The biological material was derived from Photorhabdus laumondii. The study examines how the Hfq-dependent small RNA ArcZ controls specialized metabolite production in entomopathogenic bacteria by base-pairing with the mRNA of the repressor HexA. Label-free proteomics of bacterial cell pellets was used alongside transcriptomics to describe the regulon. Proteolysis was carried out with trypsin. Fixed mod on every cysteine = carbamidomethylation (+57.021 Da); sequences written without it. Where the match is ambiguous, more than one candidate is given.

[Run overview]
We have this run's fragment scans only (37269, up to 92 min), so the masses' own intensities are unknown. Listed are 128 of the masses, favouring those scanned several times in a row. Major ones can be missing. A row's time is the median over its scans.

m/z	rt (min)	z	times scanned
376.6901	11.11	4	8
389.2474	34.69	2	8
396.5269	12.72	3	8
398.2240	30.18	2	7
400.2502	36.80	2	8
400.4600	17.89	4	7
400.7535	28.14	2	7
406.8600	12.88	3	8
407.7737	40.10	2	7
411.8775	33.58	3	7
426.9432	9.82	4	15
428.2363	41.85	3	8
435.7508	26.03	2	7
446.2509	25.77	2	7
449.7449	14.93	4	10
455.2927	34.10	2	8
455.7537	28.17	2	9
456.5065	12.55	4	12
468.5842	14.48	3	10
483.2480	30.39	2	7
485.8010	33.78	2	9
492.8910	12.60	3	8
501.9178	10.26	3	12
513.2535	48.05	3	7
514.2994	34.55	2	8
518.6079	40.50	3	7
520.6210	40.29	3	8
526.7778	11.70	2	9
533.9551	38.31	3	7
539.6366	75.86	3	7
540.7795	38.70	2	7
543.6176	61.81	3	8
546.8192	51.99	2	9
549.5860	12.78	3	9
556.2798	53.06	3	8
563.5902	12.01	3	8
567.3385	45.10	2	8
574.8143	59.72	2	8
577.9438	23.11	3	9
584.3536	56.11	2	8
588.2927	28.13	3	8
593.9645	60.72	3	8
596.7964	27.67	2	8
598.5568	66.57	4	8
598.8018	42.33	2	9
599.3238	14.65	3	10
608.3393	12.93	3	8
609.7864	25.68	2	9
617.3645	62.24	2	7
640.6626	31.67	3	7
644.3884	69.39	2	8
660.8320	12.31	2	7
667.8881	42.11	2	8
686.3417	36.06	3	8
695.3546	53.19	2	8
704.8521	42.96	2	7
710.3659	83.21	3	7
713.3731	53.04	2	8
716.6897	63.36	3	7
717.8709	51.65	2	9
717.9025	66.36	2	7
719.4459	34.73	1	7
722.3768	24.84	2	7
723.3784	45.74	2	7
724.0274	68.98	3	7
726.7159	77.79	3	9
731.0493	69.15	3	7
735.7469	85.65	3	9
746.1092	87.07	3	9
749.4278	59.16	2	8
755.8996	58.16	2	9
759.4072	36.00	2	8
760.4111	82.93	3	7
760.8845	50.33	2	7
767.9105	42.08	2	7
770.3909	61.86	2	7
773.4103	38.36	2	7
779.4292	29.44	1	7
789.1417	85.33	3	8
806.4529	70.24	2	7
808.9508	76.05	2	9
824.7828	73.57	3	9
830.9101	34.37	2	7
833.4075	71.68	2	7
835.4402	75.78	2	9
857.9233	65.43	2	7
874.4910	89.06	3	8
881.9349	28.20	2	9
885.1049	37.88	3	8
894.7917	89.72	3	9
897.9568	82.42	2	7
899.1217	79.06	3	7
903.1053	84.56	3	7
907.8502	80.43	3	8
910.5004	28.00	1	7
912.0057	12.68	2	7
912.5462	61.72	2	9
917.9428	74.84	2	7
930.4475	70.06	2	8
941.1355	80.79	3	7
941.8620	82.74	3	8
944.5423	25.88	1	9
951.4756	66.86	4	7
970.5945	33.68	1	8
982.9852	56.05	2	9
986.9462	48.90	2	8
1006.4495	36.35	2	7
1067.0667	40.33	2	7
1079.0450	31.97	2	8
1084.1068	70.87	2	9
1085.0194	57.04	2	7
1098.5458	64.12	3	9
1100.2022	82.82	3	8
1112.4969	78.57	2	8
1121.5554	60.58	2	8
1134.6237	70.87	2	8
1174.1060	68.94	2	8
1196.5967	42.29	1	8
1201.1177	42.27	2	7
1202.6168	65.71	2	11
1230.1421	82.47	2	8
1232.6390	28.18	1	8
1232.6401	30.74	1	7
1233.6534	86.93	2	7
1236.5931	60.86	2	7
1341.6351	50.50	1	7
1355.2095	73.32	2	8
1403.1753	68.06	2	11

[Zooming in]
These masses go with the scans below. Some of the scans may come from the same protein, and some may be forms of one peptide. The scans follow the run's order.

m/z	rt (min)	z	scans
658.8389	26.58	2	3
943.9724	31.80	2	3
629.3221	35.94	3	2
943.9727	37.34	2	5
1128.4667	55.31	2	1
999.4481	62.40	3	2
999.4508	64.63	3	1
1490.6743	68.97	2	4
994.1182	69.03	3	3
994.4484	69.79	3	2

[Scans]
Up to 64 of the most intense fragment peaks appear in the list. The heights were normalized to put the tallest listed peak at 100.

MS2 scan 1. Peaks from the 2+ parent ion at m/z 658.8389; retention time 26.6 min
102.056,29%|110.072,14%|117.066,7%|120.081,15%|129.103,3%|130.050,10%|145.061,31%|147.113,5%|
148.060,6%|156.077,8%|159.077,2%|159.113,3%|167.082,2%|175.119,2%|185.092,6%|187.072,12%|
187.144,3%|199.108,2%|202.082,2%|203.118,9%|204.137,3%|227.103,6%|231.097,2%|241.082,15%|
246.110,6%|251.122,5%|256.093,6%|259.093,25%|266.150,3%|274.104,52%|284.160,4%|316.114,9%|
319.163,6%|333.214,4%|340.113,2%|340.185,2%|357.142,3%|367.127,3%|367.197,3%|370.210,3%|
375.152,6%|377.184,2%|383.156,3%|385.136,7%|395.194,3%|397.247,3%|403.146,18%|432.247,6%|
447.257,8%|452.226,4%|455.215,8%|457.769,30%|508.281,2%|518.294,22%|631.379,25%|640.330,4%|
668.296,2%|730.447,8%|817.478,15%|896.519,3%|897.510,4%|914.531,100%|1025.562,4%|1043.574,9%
Assignments:
147.113: y1
333.214: y3
447.257: y4
518.294: y5
631.379: y6
730.447: y7
817.478: y8
914.531: y9
457.769: y9^2
1043.574: y10
145.061: b2
274.104: b3
403.146: b4
129.103: y1-18
896.519: y9-18
897.510: y9-17
1025.562: y10-18
256.093: b3-18
385.136: b4-18
117.066: a2
246.110: a3
375.152: a4
159.077: int GE-28
167.082: int PS-18
185.092: int PS
187.072: int GE
199.108: int EP-28
202.082: int NS
227.103: int EP
231.097: int EE-28
241.082: int EE-18
259.093: int EE
266.150: int PSV-18
284.160: int PSV
316.114: int GEE
397.247: int PSVI
102.056: Imm-E
First choice: SGEEPSVIANSVK
Reliability: 99%

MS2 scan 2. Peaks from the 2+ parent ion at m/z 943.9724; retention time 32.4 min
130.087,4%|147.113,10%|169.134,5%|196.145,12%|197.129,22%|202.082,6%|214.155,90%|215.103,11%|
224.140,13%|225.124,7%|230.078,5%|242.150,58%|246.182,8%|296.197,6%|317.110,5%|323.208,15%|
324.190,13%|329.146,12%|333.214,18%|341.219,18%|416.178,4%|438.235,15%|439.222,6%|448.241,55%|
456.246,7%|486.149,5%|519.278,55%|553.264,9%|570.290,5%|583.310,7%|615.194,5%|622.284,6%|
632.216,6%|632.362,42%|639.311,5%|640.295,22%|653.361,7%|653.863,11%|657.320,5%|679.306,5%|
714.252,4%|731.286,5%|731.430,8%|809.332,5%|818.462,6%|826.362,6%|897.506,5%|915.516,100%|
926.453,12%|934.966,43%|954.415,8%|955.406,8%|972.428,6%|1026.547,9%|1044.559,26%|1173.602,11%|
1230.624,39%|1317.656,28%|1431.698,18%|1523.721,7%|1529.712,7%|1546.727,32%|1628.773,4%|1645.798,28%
Assignments:
147.113: y1
246.182: y2
333.214: y3
448.241: y4
519.278: y5
632.362: y6
731.430: y7
818.462: y8
915.516: y9
1044.559: y10
1173.602: y11
1230.624: y12
1317.656: y13
1431.698: y14
1546.727: y15
1645.798: y16
242.150: b2
341.219: b3
456.246: b4
570.290: b5
657.320: b6
972.428: b9
130.087: y1-17
897.506: y9-18
1026.547: y10-18
1529.712: y15-17
1628.773: y16-17
224.140: b2-18
225.124: b2-17
323.208: b3-18
324.190: b3-17
438.235: b4-18
439.222: b4-17
553.264: b5-17
639.311: b6-18
640.295: b6-17
826.362: b8-17
954.415: b9-18
955.406: b9-17
214.155: a2
934.966: p-18^2
202.082: int NS
215.103: int VD
230.078: int DN
317.110: int DNS
329.146: int VDN
416.178: int VDNS
583.310: int PSVIAN[Deamidated]
First choice: QIVDNSGEEPSVIAN[Deamidated]SVK
Reliability: 99%

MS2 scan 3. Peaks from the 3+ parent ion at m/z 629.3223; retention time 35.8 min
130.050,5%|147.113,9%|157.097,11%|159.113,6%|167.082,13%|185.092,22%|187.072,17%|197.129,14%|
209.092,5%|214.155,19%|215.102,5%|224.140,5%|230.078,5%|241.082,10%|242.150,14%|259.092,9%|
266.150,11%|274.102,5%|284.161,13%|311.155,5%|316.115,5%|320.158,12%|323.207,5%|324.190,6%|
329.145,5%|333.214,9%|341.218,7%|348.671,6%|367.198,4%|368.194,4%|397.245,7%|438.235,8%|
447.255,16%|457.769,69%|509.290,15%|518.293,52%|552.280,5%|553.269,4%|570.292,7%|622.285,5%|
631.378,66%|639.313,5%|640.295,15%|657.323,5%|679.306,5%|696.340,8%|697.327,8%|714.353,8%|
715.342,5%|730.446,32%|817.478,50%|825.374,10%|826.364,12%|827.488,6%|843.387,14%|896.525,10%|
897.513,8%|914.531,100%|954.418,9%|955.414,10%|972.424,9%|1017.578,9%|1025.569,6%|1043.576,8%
Relative to scan 2, the neutral mass is about 0.99 Da lighter. Recurring here: scan 2's b2, b3, b5, b6, b9, y1 and y3. Shifted by that mass: scan 2's y4 to 447.255, y5 to 518.293, y6 to 631.378, y7 to 730.446, y8 to 817.478.
Assignments:
147.113: y1
333.214: y3
447.255: y4
518.293: y5
631.378: y6
730.446: y7
817.478: y8
914.531: y9
457.769: y9^2
1043.576: y10
242.150: b2
341.218: b3
570.292: b5
657.323: b6
843.387: b8
972.424: b9
896.525: y9-18
897.513: y9-17
1025.569: y10-18
323.207: b3-18
324.190: b3-17
438.235: b4-18
552.280: b5-18
639.313: b6-18
640.295: b6-17
825.374: b8-18
826.364: b8-17
954.418: b9-18
214.155: a2
157.097: int PS-28
167.082: int PS-18
185.092: int PS
187.072: int GE
215.102: int VD
230.078: int DN
241.082: int EE-18
259.092: int EE
266.150: int PSV-18
274.102: int SGE
284.161: int PSV
316.115: int GEE
329.145: int VDN
397.245: int PSVI
955.414: b9-18+i
First choice: QIVDNSGEEPSVIANSVK
Reliability: 99%

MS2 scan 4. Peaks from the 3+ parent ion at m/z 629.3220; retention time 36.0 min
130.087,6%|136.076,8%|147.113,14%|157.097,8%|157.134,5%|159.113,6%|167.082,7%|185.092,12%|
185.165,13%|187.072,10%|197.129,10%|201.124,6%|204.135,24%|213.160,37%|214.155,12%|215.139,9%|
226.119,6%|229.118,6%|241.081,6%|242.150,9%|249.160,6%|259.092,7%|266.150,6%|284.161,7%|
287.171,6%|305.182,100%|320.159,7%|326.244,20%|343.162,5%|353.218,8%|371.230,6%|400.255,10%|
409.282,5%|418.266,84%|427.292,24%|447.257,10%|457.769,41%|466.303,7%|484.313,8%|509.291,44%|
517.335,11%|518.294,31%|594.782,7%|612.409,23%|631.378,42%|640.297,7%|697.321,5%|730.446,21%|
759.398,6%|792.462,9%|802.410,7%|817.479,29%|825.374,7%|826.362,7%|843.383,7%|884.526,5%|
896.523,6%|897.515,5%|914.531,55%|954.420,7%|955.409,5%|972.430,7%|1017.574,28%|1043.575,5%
The same precursor as scan 3 and at about the same time. Recurring here: scan 3's y4, y5, y6, y7, y8, y9, y9^2 and y10.
Assignments:
147.113: y1
447.257: y4
518.294: y5
631.378: y6
730.446: y7
817.479: y8
914.531: y9
457.769: y9^2
1043.575: y10
242.150: b2
843.383: b8
972.430: b9
130.087: y1-17
896.523: y9-18
640.297: b6-17
697.321: b7-17
825.374: b8-18
826.362: b8-17
954.420: b9-18
955.409: b9-17
214.155: a2
266.150: int PSV-18
284.161: int PSV
371.230: int SVIA
897.515: y9-18+i
First choice: QIVDNSGEEPSVIANSVK
Reliability: 99%

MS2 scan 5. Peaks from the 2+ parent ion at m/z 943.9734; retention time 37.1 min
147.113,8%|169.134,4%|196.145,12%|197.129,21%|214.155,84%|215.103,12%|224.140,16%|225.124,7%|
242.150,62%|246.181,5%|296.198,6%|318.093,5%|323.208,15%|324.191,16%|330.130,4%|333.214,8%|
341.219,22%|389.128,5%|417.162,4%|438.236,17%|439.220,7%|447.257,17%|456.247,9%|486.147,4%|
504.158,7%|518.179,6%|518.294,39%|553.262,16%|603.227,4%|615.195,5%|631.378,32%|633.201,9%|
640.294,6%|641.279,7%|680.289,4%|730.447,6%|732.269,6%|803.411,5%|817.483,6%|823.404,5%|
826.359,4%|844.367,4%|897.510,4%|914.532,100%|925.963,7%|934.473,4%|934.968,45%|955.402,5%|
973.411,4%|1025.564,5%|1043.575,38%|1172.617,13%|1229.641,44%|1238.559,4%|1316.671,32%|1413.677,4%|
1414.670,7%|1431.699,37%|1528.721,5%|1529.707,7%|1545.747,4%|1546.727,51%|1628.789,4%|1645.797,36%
Same precursor as scan 2, but 5 min later. A modification may sit on another residue here, which would move the fragments between the two sites. Shared peaks include that scan's b3, b4, y1, y2, y3, y14, y15 and y16.
Assignments:
147.113: y1
246.181: y2
333.214: y3
447.257: y4
518.294: y5
631.378: y6
730.447: y7
817.483: y8
914.532: y9
1043.575: y10
1172.617: y11
1229.641: y12
1316.671: y13
1431.699: y14
1546.727: y15
1645.797: y16
823.404: y16^2
242.150: b2
341.219: b3
456.247: b4
844.367: b8
973.411: b9
897.510: y9-17
1025.564: y10-18
1413.677: y14-18
1414.670: y14-17
1528.721: y15-18
1529.707: y15-17
224.140: b2-18
225.124: b2-17
323.208: b3-18
324.191: b3-17
438.236: b4-18
439.220: b4-17
553.262: b5-18
640.294: b6-18
641.279: b6-17
826.359: b8-18
955.402: b9-18
1238.559: b12-18
214.155: a2
934.968: p-18^2
215.103: int VD
318.093: int DN[Deamidated]S
330.130: int VDN[Deamidated]
389.128: int N[Deamidated]SGE
417.162: int VDN[Deamidated]S
First choice: QIVDN[Deamidated]SGEEPSVIANSVK
Reliability: 99%

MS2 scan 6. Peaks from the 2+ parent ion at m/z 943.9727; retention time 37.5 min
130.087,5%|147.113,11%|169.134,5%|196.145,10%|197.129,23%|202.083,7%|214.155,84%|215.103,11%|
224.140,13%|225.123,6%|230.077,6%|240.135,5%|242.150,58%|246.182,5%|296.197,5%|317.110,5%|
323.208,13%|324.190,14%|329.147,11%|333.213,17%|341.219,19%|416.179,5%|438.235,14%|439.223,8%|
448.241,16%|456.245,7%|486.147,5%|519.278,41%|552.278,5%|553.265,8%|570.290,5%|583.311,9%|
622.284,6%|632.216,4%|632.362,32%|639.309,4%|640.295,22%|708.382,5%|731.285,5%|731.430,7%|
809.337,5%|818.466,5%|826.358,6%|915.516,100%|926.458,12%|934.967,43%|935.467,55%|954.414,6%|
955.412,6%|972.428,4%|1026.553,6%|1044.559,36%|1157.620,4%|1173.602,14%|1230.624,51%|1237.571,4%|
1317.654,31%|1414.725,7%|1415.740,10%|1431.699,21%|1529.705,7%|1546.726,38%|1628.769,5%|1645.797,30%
Same precursor as scan 2, but 5 min later. The peaks in common include that scan's y9, y10, y11, y12, y13, y14, y15 and y16.
Assignments:
147.113: y1
246.182: y2
333.213: y3
448.241: y4
519.278: y5
632.362: y6
731.430: y7
818.466: y8
915.516: y9
1044.559: y10
1173.602: y11
1230.624: y12
1317.654: y13
1431.699: y14
1546.726: y15
1645.797: y16
242.150: b2
341.219: b3
456.245: b4
570.290: b5
972.428: b9
130.087: y1-17
1026.553: y10-18
1529.705: y15-17
1628.769: y16-17
224.140: b2-18
225.123: b2-17
323.208: b3-18
324.190: b3-17
438.235: b4-18
439.223: b4-17
552.278: b5-18
553.265: b5-17
639.309: b6-18
640.295: b6-17
826.358: b8-17
954.414: b9-18
1237.571: b12-18
214.155: a2
934.967: p-18^2
935.467: p-17^2
202.083: int NS
215.103: int VD
230.077: int DN
317.110: int DNS
329.147: int VDN
416.179: int VDNS
583.311: int PSVIAN[Deamidated]
955.412: b9-18+i
First choice: QIVDNSGEEPSVIAN[Deamidated]SVK
Reliability: 99%

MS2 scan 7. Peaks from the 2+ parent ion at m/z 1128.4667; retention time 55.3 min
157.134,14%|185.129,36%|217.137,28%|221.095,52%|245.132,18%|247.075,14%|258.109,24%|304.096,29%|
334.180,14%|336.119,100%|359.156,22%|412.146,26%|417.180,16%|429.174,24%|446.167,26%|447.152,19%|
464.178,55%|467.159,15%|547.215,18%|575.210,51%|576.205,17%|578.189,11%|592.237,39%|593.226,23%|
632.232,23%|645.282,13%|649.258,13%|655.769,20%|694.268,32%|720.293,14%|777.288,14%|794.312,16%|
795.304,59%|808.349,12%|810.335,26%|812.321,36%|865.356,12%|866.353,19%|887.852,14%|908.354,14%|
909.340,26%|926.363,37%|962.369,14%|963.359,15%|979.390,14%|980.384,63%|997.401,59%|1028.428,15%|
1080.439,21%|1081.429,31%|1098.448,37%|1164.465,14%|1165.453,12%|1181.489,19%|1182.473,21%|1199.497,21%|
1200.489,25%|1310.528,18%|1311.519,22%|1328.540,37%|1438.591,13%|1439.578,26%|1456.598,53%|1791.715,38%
Assignments:
221.095: y2
334.180: y3
258.109: b3
429.174: b5
592.237: b6
649.258: b7
812.321: b8
926.363: b9
997.401: b10
1098.448: b11
1199.497: b12
1328.540: b13
1456.598: b14
1791.715: b17
412.146: b5-17
575.210: b6-17
632.232: b7-17
794.312: b8-18
908.354: b9-18
909.340: b9-17
979.390: b10-18
980.384: b10-17
1080.439: b11-18
1081.429: b11-17
1181.489: b12-18
1182.473: b12-17
1310.528: b13-18
1311.519: b13-17
1438.591: b14-18
1439.578: b14-17
157.134: int IA-28
185.129: int IA
217.137: int MI-28
245.132: int MI
247.075: int DM
304.096: int GDM
336.119: int YGD
359.156: int TEQ
417.180: int GDMI
464.178: int EGNY
467.159: int YGDM
576.205: b6-17+i
1200.489: b12+i
First choice: AGEGNYGYNATTEQYGDMIAM
Reliability: 99%

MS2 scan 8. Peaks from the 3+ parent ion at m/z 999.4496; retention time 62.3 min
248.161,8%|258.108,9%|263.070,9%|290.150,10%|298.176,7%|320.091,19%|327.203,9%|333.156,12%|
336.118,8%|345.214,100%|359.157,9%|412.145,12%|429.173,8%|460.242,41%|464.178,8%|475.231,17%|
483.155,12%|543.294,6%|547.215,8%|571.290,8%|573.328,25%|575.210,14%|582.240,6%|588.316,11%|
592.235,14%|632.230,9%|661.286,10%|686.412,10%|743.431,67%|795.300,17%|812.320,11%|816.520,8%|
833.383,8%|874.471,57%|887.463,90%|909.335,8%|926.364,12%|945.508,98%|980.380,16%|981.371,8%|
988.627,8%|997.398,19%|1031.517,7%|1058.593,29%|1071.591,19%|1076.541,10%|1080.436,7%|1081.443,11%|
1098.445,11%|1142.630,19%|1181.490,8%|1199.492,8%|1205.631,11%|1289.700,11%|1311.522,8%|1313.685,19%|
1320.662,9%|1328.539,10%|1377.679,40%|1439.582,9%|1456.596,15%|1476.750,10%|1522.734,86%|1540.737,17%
Relative to scan 7, the neutral mass is about 740.41 Da heavier. Shared peaks include that scan's b6, b8, b9, b10, b11, b12, b13 and b14.
Assignments:
248.161: y2
345.214: y3
460.242: y4
573.328: y5
686.412: y6
743.431: y7
874.471: y8
945.508: y9
1058.593: y10
1205.631: y11
1320.662: y12
1377.679: y13
1540.737: y14
258.108: b3
429.173: b5
592.235: b6
812.320: b8
926.364: b9
997.398: b10
1098.445: b11
1199.492: b12
1328.539: b13
1456.596: b14
327.203: y3-18
1313.685: y13-64
1476.750: y14-64
1522.734: y14-18
412.145: b5-17
575.210: b6-17
632.230: b7-17
795.300: b8-17
909.335: b9-17
980.380: b10-17
1080.436: b11-18
1181.490: b12-18
1311.522: b13-17
1439.582: b14-17
263.070: int DM[Oxidation]
320.091: int GDM[Oxidation]
336.118: int YGD
359.157: int TEQ
464.178: int EGNY
483.155: int YGDM[Oxidation]
981.371: b10-17+i
First choice: AGEGNYGYNATTEQYGDM[Oxidation]IAMGILDPTK
Reliability: 99%

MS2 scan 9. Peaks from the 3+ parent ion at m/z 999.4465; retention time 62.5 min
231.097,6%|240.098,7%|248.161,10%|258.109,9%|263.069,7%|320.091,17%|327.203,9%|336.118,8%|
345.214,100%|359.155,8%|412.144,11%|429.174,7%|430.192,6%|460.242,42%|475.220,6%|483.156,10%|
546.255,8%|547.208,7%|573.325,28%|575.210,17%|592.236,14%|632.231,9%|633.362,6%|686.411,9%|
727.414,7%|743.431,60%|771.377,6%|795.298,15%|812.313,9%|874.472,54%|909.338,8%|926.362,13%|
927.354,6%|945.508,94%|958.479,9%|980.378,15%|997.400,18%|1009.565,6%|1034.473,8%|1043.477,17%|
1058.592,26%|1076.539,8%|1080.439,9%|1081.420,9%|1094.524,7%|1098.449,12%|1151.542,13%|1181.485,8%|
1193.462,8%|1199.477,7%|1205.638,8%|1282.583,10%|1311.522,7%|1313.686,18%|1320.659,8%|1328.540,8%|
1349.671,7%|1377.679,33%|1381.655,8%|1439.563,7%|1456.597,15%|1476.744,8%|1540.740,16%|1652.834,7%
Same precursor as scan 8 and at about the same time. Shared peaks include that scan's y7, y8, y9, y10, y11, y12, y13 and y14.
Assignments:
248.161: y2
345.214: y3
460.242: y4
573.325: y5
686.411: y6
743.431: y7
874.472: y8
945.508: y9
1058.592: y10
1205.638: y11
1320.659: y12
1377.679: y13
1540.740: y14
258.109: b3
429.174: b5
592.236: b6
926.362: b9
997.400: b10
1098.449: b11
1328.540: b13
1456.597: b14
327.203: y3-18
1313.686: y13-64
1476.744: y14-64
240.098: b3-18
412.144: b5-17
575.210: b6-17
632.231: b7-17
795.298: b8-17
909.338: b9-17
980.378: b10-17
1080.439: b11-18
1081.420: b11-17
1181.485: b12-18
1311.522: b13-17
1439.563: b14-17
231.097: int TE
263.069: int DM[Oxidation]
320.091: int GDM[Oxidation]
336.118: int YGD
359.155: int TEQ
483.156: int YGDM[Oxidation]
927.354: b9+i
First choice: AGEGNYGYNATTEQYGDM[Oxidation]IAMGILDPTK
Reliability: 99%

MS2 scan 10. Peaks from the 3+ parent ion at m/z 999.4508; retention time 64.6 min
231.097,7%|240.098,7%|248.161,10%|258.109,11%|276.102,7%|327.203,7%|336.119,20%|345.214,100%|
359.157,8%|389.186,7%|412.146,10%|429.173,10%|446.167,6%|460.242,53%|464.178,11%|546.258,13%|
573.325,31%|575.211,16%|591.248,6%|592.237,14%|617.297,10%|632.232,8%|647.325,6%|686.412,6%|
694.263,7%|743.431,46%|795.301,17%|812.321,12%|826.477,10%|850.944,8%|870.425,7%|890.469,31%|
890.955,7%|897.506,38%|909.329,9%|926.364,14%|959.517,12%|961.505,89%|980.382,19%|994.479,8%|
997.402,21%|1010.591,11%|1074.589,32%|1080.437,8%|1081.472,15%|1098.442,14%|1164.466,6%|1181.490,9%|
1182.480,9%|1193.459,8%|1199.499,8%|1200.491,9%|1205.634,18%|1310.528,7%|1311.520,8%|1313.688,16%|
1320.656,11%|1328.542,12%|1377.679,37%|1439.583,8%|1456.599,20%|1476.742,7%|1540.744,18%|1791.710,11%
Same precursor as scan 8, but 2 min later. A modification may sit on another residue here, which would move the fragments between the two sites. Recurring here: that scan's y4, y5, y6, y7, y11, y12, y13 and y14.
Assignments:
248.161: y2
345.214: y3
460.242: y4
573.325: y5
686.412: y6
743.431: y7
890.469: y8
961.505: y9
1074.589: y10
1205.634: y11
1320.656: y12
1377.679: y13
1540.744: y14
258.109: b3
429.173: b5
592.237: b6
812.321: b8
926.364: b9
997.402: b10
1098.442: b11
1199.499: b12
1328.542: b13
1456.599: b14
1791.710: b17
327.203: y3-18
826.477: y8-64
897.506: y9-64
1010.591: y10-64
1313.688: y13-64
1476.742: y14-64
240.098: b3-18
412.146: b5-17
575.211: b6-17
632.232: b7-17
795.301: b8-17
980.382: b10-17
1080.437: b11-18
1181.490: b12-18
1182.480: b12-17
1310.528: b13-18
1311.520: b13-17
1439.583: b14-17
231.097: int TE
276.102: int AM[Oxidation]G
336.119: int YGD
359.157: int TEQ
389.186: int IAM[Oxidation]G
464.178: int EGNY
1200.491: b12+i
First choice: AGEGNYGYNATTEQYGDMIAM[Oxidation]GILDPTK
Reliability: 99%

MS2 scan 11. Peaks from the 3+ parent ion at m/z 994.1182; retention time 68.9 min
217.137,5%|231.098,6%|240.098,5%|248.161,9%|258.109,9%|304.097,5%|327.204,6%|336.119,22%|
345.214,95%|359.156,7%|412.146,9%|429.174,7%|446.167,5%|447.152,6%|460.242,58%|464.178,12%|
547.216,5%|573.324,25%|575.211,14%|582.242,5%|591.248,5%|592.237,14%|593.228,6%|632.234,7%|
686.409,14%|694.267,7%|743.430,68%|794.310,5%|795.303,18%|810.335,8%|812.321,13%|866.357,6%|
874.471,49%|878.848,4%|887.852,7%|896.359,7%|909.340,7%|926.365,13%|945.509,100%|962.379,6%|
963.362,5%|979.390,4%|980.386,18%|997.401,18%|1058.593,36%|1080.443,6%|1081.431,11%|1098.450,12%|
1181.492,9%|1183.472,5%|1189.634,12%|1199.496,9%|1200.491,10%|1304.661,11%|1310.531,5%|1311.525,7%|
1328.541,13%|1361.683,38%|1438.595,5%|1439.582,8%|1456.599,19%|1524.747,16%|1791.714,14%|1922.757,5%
Compared with scan 9, this peptide measures about 15.98 Da lighter. Shared peaks include that scan's y3, y4, y5, y6, y7, y8, y9 and y10. Moved by the same mass: scan 9's y11 to 1189.634, y12 to 1304.661, y13 to 1361.683, y14 to 1524.747.
Assignments:
248.161: y2
345.214: y3
460.242: y4
573.324: y5
686.409: y6
743.430: y7
874.471: y8
945.509: y9
1058.593: y10
1189.634: y11
1304.661: y12
1361.683: y13
1524.747: y14
258.109: b3
429.174: b5
592.237: b6
812.321: b8
926.365: b9
997.401: b10
1098.450: b11
1199.496: b12
1328.541: b13
1456.599: b14
1791.714: b17
1922.757: b18
327.204: y3-18
240.098: b3-18
412.146: b5-17
575.211: b6-17
632.234: b7-17
794.310: b8-18
795.303: b8-17
909.340: b9-17
979.390: b10-18
1080.443: b11-18
1081.431: b11-17
1181.492: b12-18
1310.531: b13-18
1311.525: b13-17
1438.595: b14-18
1439.582: b14-17
231.098: int TE
304.097: int GDM
336.119: int YGD
359.156: int TEQ
464.178: int EGNY
1200.491: b12+i
First choice: AGEGNYGYNATTEQYGDMIAMGILDPTK
Reliability: 99%

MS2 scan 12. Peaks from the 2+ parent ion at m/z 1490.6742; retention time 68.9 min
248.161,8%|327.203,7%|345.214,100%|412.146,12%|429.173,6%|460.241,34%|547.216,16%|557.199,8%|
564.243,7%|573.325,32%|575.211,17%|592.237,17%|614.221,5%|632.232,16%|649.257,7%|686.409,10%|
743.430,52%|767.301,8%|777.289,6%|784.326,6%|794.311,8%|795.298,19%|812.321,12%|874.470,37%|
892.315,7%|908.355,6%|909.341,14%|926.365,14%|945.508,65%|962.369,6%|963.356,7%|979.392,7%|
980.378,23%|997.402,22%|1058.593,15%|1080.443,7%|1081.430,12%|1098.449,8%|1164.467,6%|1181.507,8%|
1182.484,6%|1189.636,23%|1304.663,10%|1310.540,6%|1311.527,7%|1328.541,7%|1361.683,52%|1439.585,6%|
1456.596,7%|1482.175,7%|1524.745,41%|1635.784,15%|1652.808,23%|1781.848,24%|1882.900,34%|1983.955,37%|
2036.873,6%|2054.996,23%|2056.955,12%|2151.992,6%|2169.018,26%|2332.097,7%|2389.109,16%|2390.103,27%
Same neutral mass as scan 11, at another charge and at about the same time. Shared peaks include scan 11's y7, y8, y9, y10, y11, y12, y13 and y14.
Assignments:
248.161: y2
345.214: y3
460.241: y4
573.325: y5
686.409: y6
743.430: y7
874.470: y8
945.508: y9
1058.593: y10
1189.636: y11
1304.663: y12
1361.683: y13
1524.745: y14
1652.808: y15
1781.848: y16
1882.900: y17
1983.955: y18
2054.996: y19
2169.018: y20
2332.097: y21
2389.109: y22
429.173: b5
592.237: b6
649.257: b7
812.321: b8
926.365: b9
997.402: b10
1098.449: b11
1328.541: b13
1456.596: b14
327.203: y3-18
1635.784: y15-17
2151.992: y20-17
412.146: b5-17
575.211: b6-17
632.232: b7-17
794.311: b8-18
795.298: b8-17
908.355: b9-18
909.341: b9-17
979.392: b10-18
980.378: b10-17
1080.443: b11-18
1081.430: b11-17
1310.540: b13-18
1439.585: b14-17
564.243: a6
784.326: a8
1311.527: b13-18+i
2390.103: y22+i
First choice: AGEGNYGYNATTEQYGDMIAMGILDPTK
Reliability: 99%

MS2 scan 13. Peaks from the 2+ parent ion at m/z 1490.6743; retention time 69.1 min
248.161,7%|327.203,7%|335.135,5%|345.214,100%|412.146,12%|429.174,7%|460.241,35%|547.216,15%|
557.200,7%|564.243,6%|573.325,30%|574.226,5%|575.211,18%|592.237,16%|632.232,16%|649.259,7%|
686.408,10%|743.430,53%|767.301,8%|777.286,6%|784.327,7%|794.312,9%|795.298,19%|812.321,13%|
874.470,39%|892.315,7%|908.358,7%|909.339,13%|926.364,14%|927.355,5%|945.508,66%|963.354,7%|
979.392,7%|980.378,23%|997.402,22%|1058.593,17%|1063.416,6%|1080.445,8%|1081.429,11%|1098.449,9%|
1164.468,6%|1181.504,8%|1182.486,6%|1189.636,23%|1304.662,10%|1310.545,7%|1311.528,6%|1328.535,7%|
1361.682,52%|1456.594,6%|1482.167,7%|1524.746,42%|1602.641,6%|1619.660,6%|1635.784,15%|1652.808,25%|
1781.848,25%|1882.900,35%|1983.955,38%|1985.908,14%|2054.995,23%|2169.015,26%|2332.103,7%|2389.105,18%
Same precursor as scan 12 and at about the same time. Recurring here: scan 12's y15, y16, y17, y18, y19, y20, y21 and y22.
Assignments:
248.161: y2
345.214: y3
460.241: y4
573.325: y5
686.408: y6
743.430: y7
874.470: y8
945.508: y9
1058.593: y10
1189.636: y11
1304.662: y12
1361.682: y13
1524.746: y14
1652.808: y15
1781.848: y16
1882.900: y17
1983.955: y18
2054.995: y19
2169.015: y20
2332.103: y21
2389.105: y22
429.174: b5
592.237: b6
649.259: b7
812.321: b8
926.364: b9
997.402: b10
1098.449: b11
1328.535: b13
1456.594: b14
1619.660: b15
327.203: y3-18
1635.784: y15-17
412.146: b5-17
574.226: b6-18
575.211: b6-17
632.232: b7-17
794.312: b8-18
795.298: b8-17
908.358: b9-18
909.339: b9-17
979.392: b10-18
980.378: b10-17
1080.445: b11-18
1081.429: b11-17
1602.641: b15-17
564.243: a6
784.327: a8
1482.167: p-17^2
335.135: int GNY
927.355: b9+i
First choice: AGEGNYGYNATTEQYGDMIAMGILDPTK
Reliability: 99%

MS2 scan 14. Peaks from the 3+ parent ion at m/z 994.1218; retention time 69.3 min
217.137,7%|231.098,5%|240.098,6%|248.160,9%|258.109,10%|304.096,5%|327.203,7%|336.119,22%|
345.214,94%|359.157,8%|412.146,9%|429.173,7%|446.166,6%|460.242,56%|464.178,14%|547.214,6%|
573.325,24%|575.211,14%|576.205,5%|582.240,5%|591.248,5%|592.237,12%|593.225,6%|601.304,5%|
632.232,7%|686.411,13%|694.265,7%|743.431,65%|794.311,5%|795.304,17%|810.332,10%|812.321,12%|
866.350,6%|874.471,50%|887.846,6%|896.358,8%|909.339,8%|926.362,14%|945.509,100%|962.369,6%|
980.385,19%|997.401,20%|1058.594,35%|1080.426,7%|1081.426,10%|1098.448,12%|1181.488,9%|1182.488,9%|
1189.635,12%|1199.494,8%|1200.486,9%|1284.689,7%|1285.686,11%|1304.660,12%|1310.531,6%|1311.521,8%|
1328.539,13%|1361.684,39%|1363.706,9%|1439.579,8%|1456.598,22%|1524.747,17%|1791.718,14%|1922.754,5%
Same neutral mass as scan 13, at another charge and at about the same time. The peaks in common include that scan's y7, y8, y9, y10, y11, y12, y13 and y14.
Assignments:
248.160: y2
345.214: y3
460.242: y4
573.325: y5
686.411: y6
743.431: y7
874.471: y8
945.509: y9
1058.594: y10
1189.635: y11
1304.660: y12
1361.684: y13
1524.747: y14
258.109: b3
429.173: b5
592.237: b6
812.321: b8
926.362: b9
997.401: b10
1098.448: b11
1199.494: b12
1328.539: b13
1456.598: b14
1791.718: b17
1922.754: b18
327.203: y3-18
240.098: b3-18
412.146: b5-17
575.211: b6-17
632.232: b7-17
794.311: b8-18
909.339: b9-17
980.385: b10-17
1081.426: b11-17
1181.488: b12-18
1310.531: b13-18
1311.521: b13-17
1439.579: b14-17
231.098: int TE
304.096: int GDM
336.119: int YGD
359.157: int TEQ
464.178: int EGNY
576.205: b6-17+i
1182.488: b12-18+i
1200.486: b12+i
First choice: AGEGNYGYNATTEQYGDMIAMGILDPTK
Reliability: 99%

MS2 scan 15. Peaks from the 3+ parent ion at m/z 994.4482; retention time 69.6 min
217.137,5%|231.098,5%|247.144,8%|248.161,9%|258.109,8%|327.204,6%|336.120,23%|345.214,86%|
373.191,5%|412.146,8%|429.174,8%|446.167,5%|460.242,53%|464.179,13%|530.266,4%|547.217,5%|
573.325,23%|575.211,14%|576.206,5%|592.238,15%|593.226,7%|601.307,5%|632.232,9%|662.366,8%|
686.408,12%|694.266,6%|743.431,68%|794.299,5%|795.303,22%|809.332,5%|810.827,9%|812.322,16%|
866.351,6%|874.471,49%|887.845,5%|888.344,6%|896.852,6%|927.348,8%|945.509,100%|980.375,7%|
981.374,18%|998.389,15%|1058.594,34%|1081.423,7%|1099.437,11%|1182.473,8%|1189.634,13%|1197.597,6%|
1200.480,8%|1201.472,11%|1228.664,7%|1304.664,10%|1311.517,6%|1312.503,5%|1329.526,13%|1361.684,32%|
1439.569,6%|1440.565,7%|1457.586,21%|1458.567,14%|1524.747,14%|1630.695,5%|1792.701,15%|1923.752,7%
Against scan 14, the neutral mass is about 0.98 Da heavier. Shared peaks include scan 14's y7, y8, y9, y10, y11, y12, y13 and y14. Shifted by that mass: scan 14's b9 to 927.348, b10 to 998.389, b11 to 1099.437, b12 to 1200.480, b13 to 1329.526.
Assignments:
248.161: y2
345.214: y3
460.242: y4
573.325: y5
686.408: y6
743.431: y7
874.471: y8
945.509: y9
1058.594: y10
1189.634: y11
1304.664: y12
1361.684: y13
1524.747: y14
258.109: b3
429.174: b5
592.238: b6
812.322: b8
927.348: b9
998.389: b10
1099.437: b11
1200.480: b12
1329.526: b13
1457.586: b14
1792.701: b17
1923.752: b18
327.204: y3-18
412.146: b5-17
575.211: b6-17
632.232: b7-17
795.303: b8-17
980.375: b10-18
1081.423: b11-18
1182.473: b12-18
1311.517: b13-18
1312.503: b13-17
1439.569: b14-18
1440.565: b14-17
231.098: int TE
336.120: int GYN[Deamidated]
373.191: int IAMG
464.179: int EGNY
576.206: b6-17+i
1201.472: b12+i
1458.567: b14+i
First choice: AGEGNYGYN[Deamidated]ATTEQYGDMIAMGILDPTK
Reliability: 95%

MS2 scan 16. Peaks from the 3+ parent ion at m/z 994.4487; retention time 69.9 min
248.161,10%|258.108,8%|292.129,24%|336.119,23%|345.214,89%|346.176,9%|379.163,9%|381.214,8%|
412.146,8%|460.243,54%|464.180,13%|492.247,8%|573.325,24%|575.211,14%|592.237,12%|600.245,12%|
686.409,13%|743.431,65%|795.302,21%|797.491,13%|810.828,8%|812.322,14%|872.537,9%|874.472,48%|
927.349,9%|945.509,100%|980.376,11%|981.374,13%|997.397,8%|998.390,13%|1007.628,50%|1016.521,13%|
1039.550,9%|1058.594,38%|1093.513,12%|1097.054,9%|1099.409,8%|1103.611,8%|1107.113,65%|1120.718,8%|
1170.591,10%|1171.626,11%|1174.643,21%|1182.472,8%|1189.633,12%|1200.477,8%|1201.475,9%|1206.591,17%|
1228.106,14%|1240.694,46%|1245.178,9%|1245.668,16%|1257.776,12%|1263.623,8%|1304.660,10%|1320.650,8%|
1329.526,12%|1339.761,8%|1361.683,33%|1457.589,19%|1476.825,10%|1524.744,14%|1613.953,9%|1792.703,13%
Same precursor as scan 15 and at about the same time. Recurring here: that scan's y7, y8, y9, y10, y11, y12, y13 and y14.
Assignments:
248.161: y2
345.214: y3
460.243: y4
573.325: y5
686.409: y6
743.431: y7
874.472: y8
945.509: y9
1058.594: y10
1189.633: y11
1304.660: y12
1361.683: y13
1524.744: y14
258.108: b3
592.237: b6
812.322: b8
927.349: b9
998.390: b10
1200.477: b12
1329.526: b13
1457.589: b14
1792.703: b17
1171.626: y11-18
412.146: b5-17
575.211: b6-17
795.302: b8-17
980.376: b10-18
1182.472: b12-18
292.129: int QY
336.119: int GYN[Deamidated]
464.180: int EGNY
981.374: b10-18+i
1201.475: b12+i
First choice: AGEGNYGYN[Deamidated]ATTEQYGDMIAMGILDPTK
Reliability: 95%

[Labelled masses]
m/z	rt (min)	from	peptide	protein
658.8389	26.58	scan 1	SGEEPSVIANSVK	groEL
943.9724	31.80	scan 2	QIVDNSGEEPSVIAN[Deamidated]SVK	groEL
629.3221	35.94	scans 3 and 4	QIVDNSGEEPSVIANSVK	groEL
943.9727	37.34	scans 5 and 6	QIVDNSGEEPSVIAN[Deamidated]SVK	groEL
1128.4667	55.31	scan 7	AGEGNYGYNATTEQYGDMIAM	groEL
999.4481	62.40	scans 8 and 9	AGEGNYGYNATTEQYGDM[Oxidation]IAMGILDPTK	groEL
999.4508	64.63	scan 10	AGEGNYGYNATTEQYGDMIAM[Oxidation]GILDPTK	groEL
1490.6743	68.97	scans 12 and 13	AGEGNYGYNATTEQYGDMIAMGILDPTK	groEL
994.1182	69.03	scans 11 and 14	AGEGNYGYNATTEQYGDMIAMGILDPTK	groEL
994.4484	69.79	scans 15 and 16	AGEGNYGYN[Deamidated]ATTEQYGDMIAMGILDPTK	groEL

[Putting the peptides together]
- Scans 1, 2, 3, 4, 5, 6, 7, 8, 9, 10, 11, 12, 13, 14, 15 and 16: 4 peptides of Chaperonin GroEL (groEL, Q7MAZ7). These scans cover residues 453-498 of its 548 residues.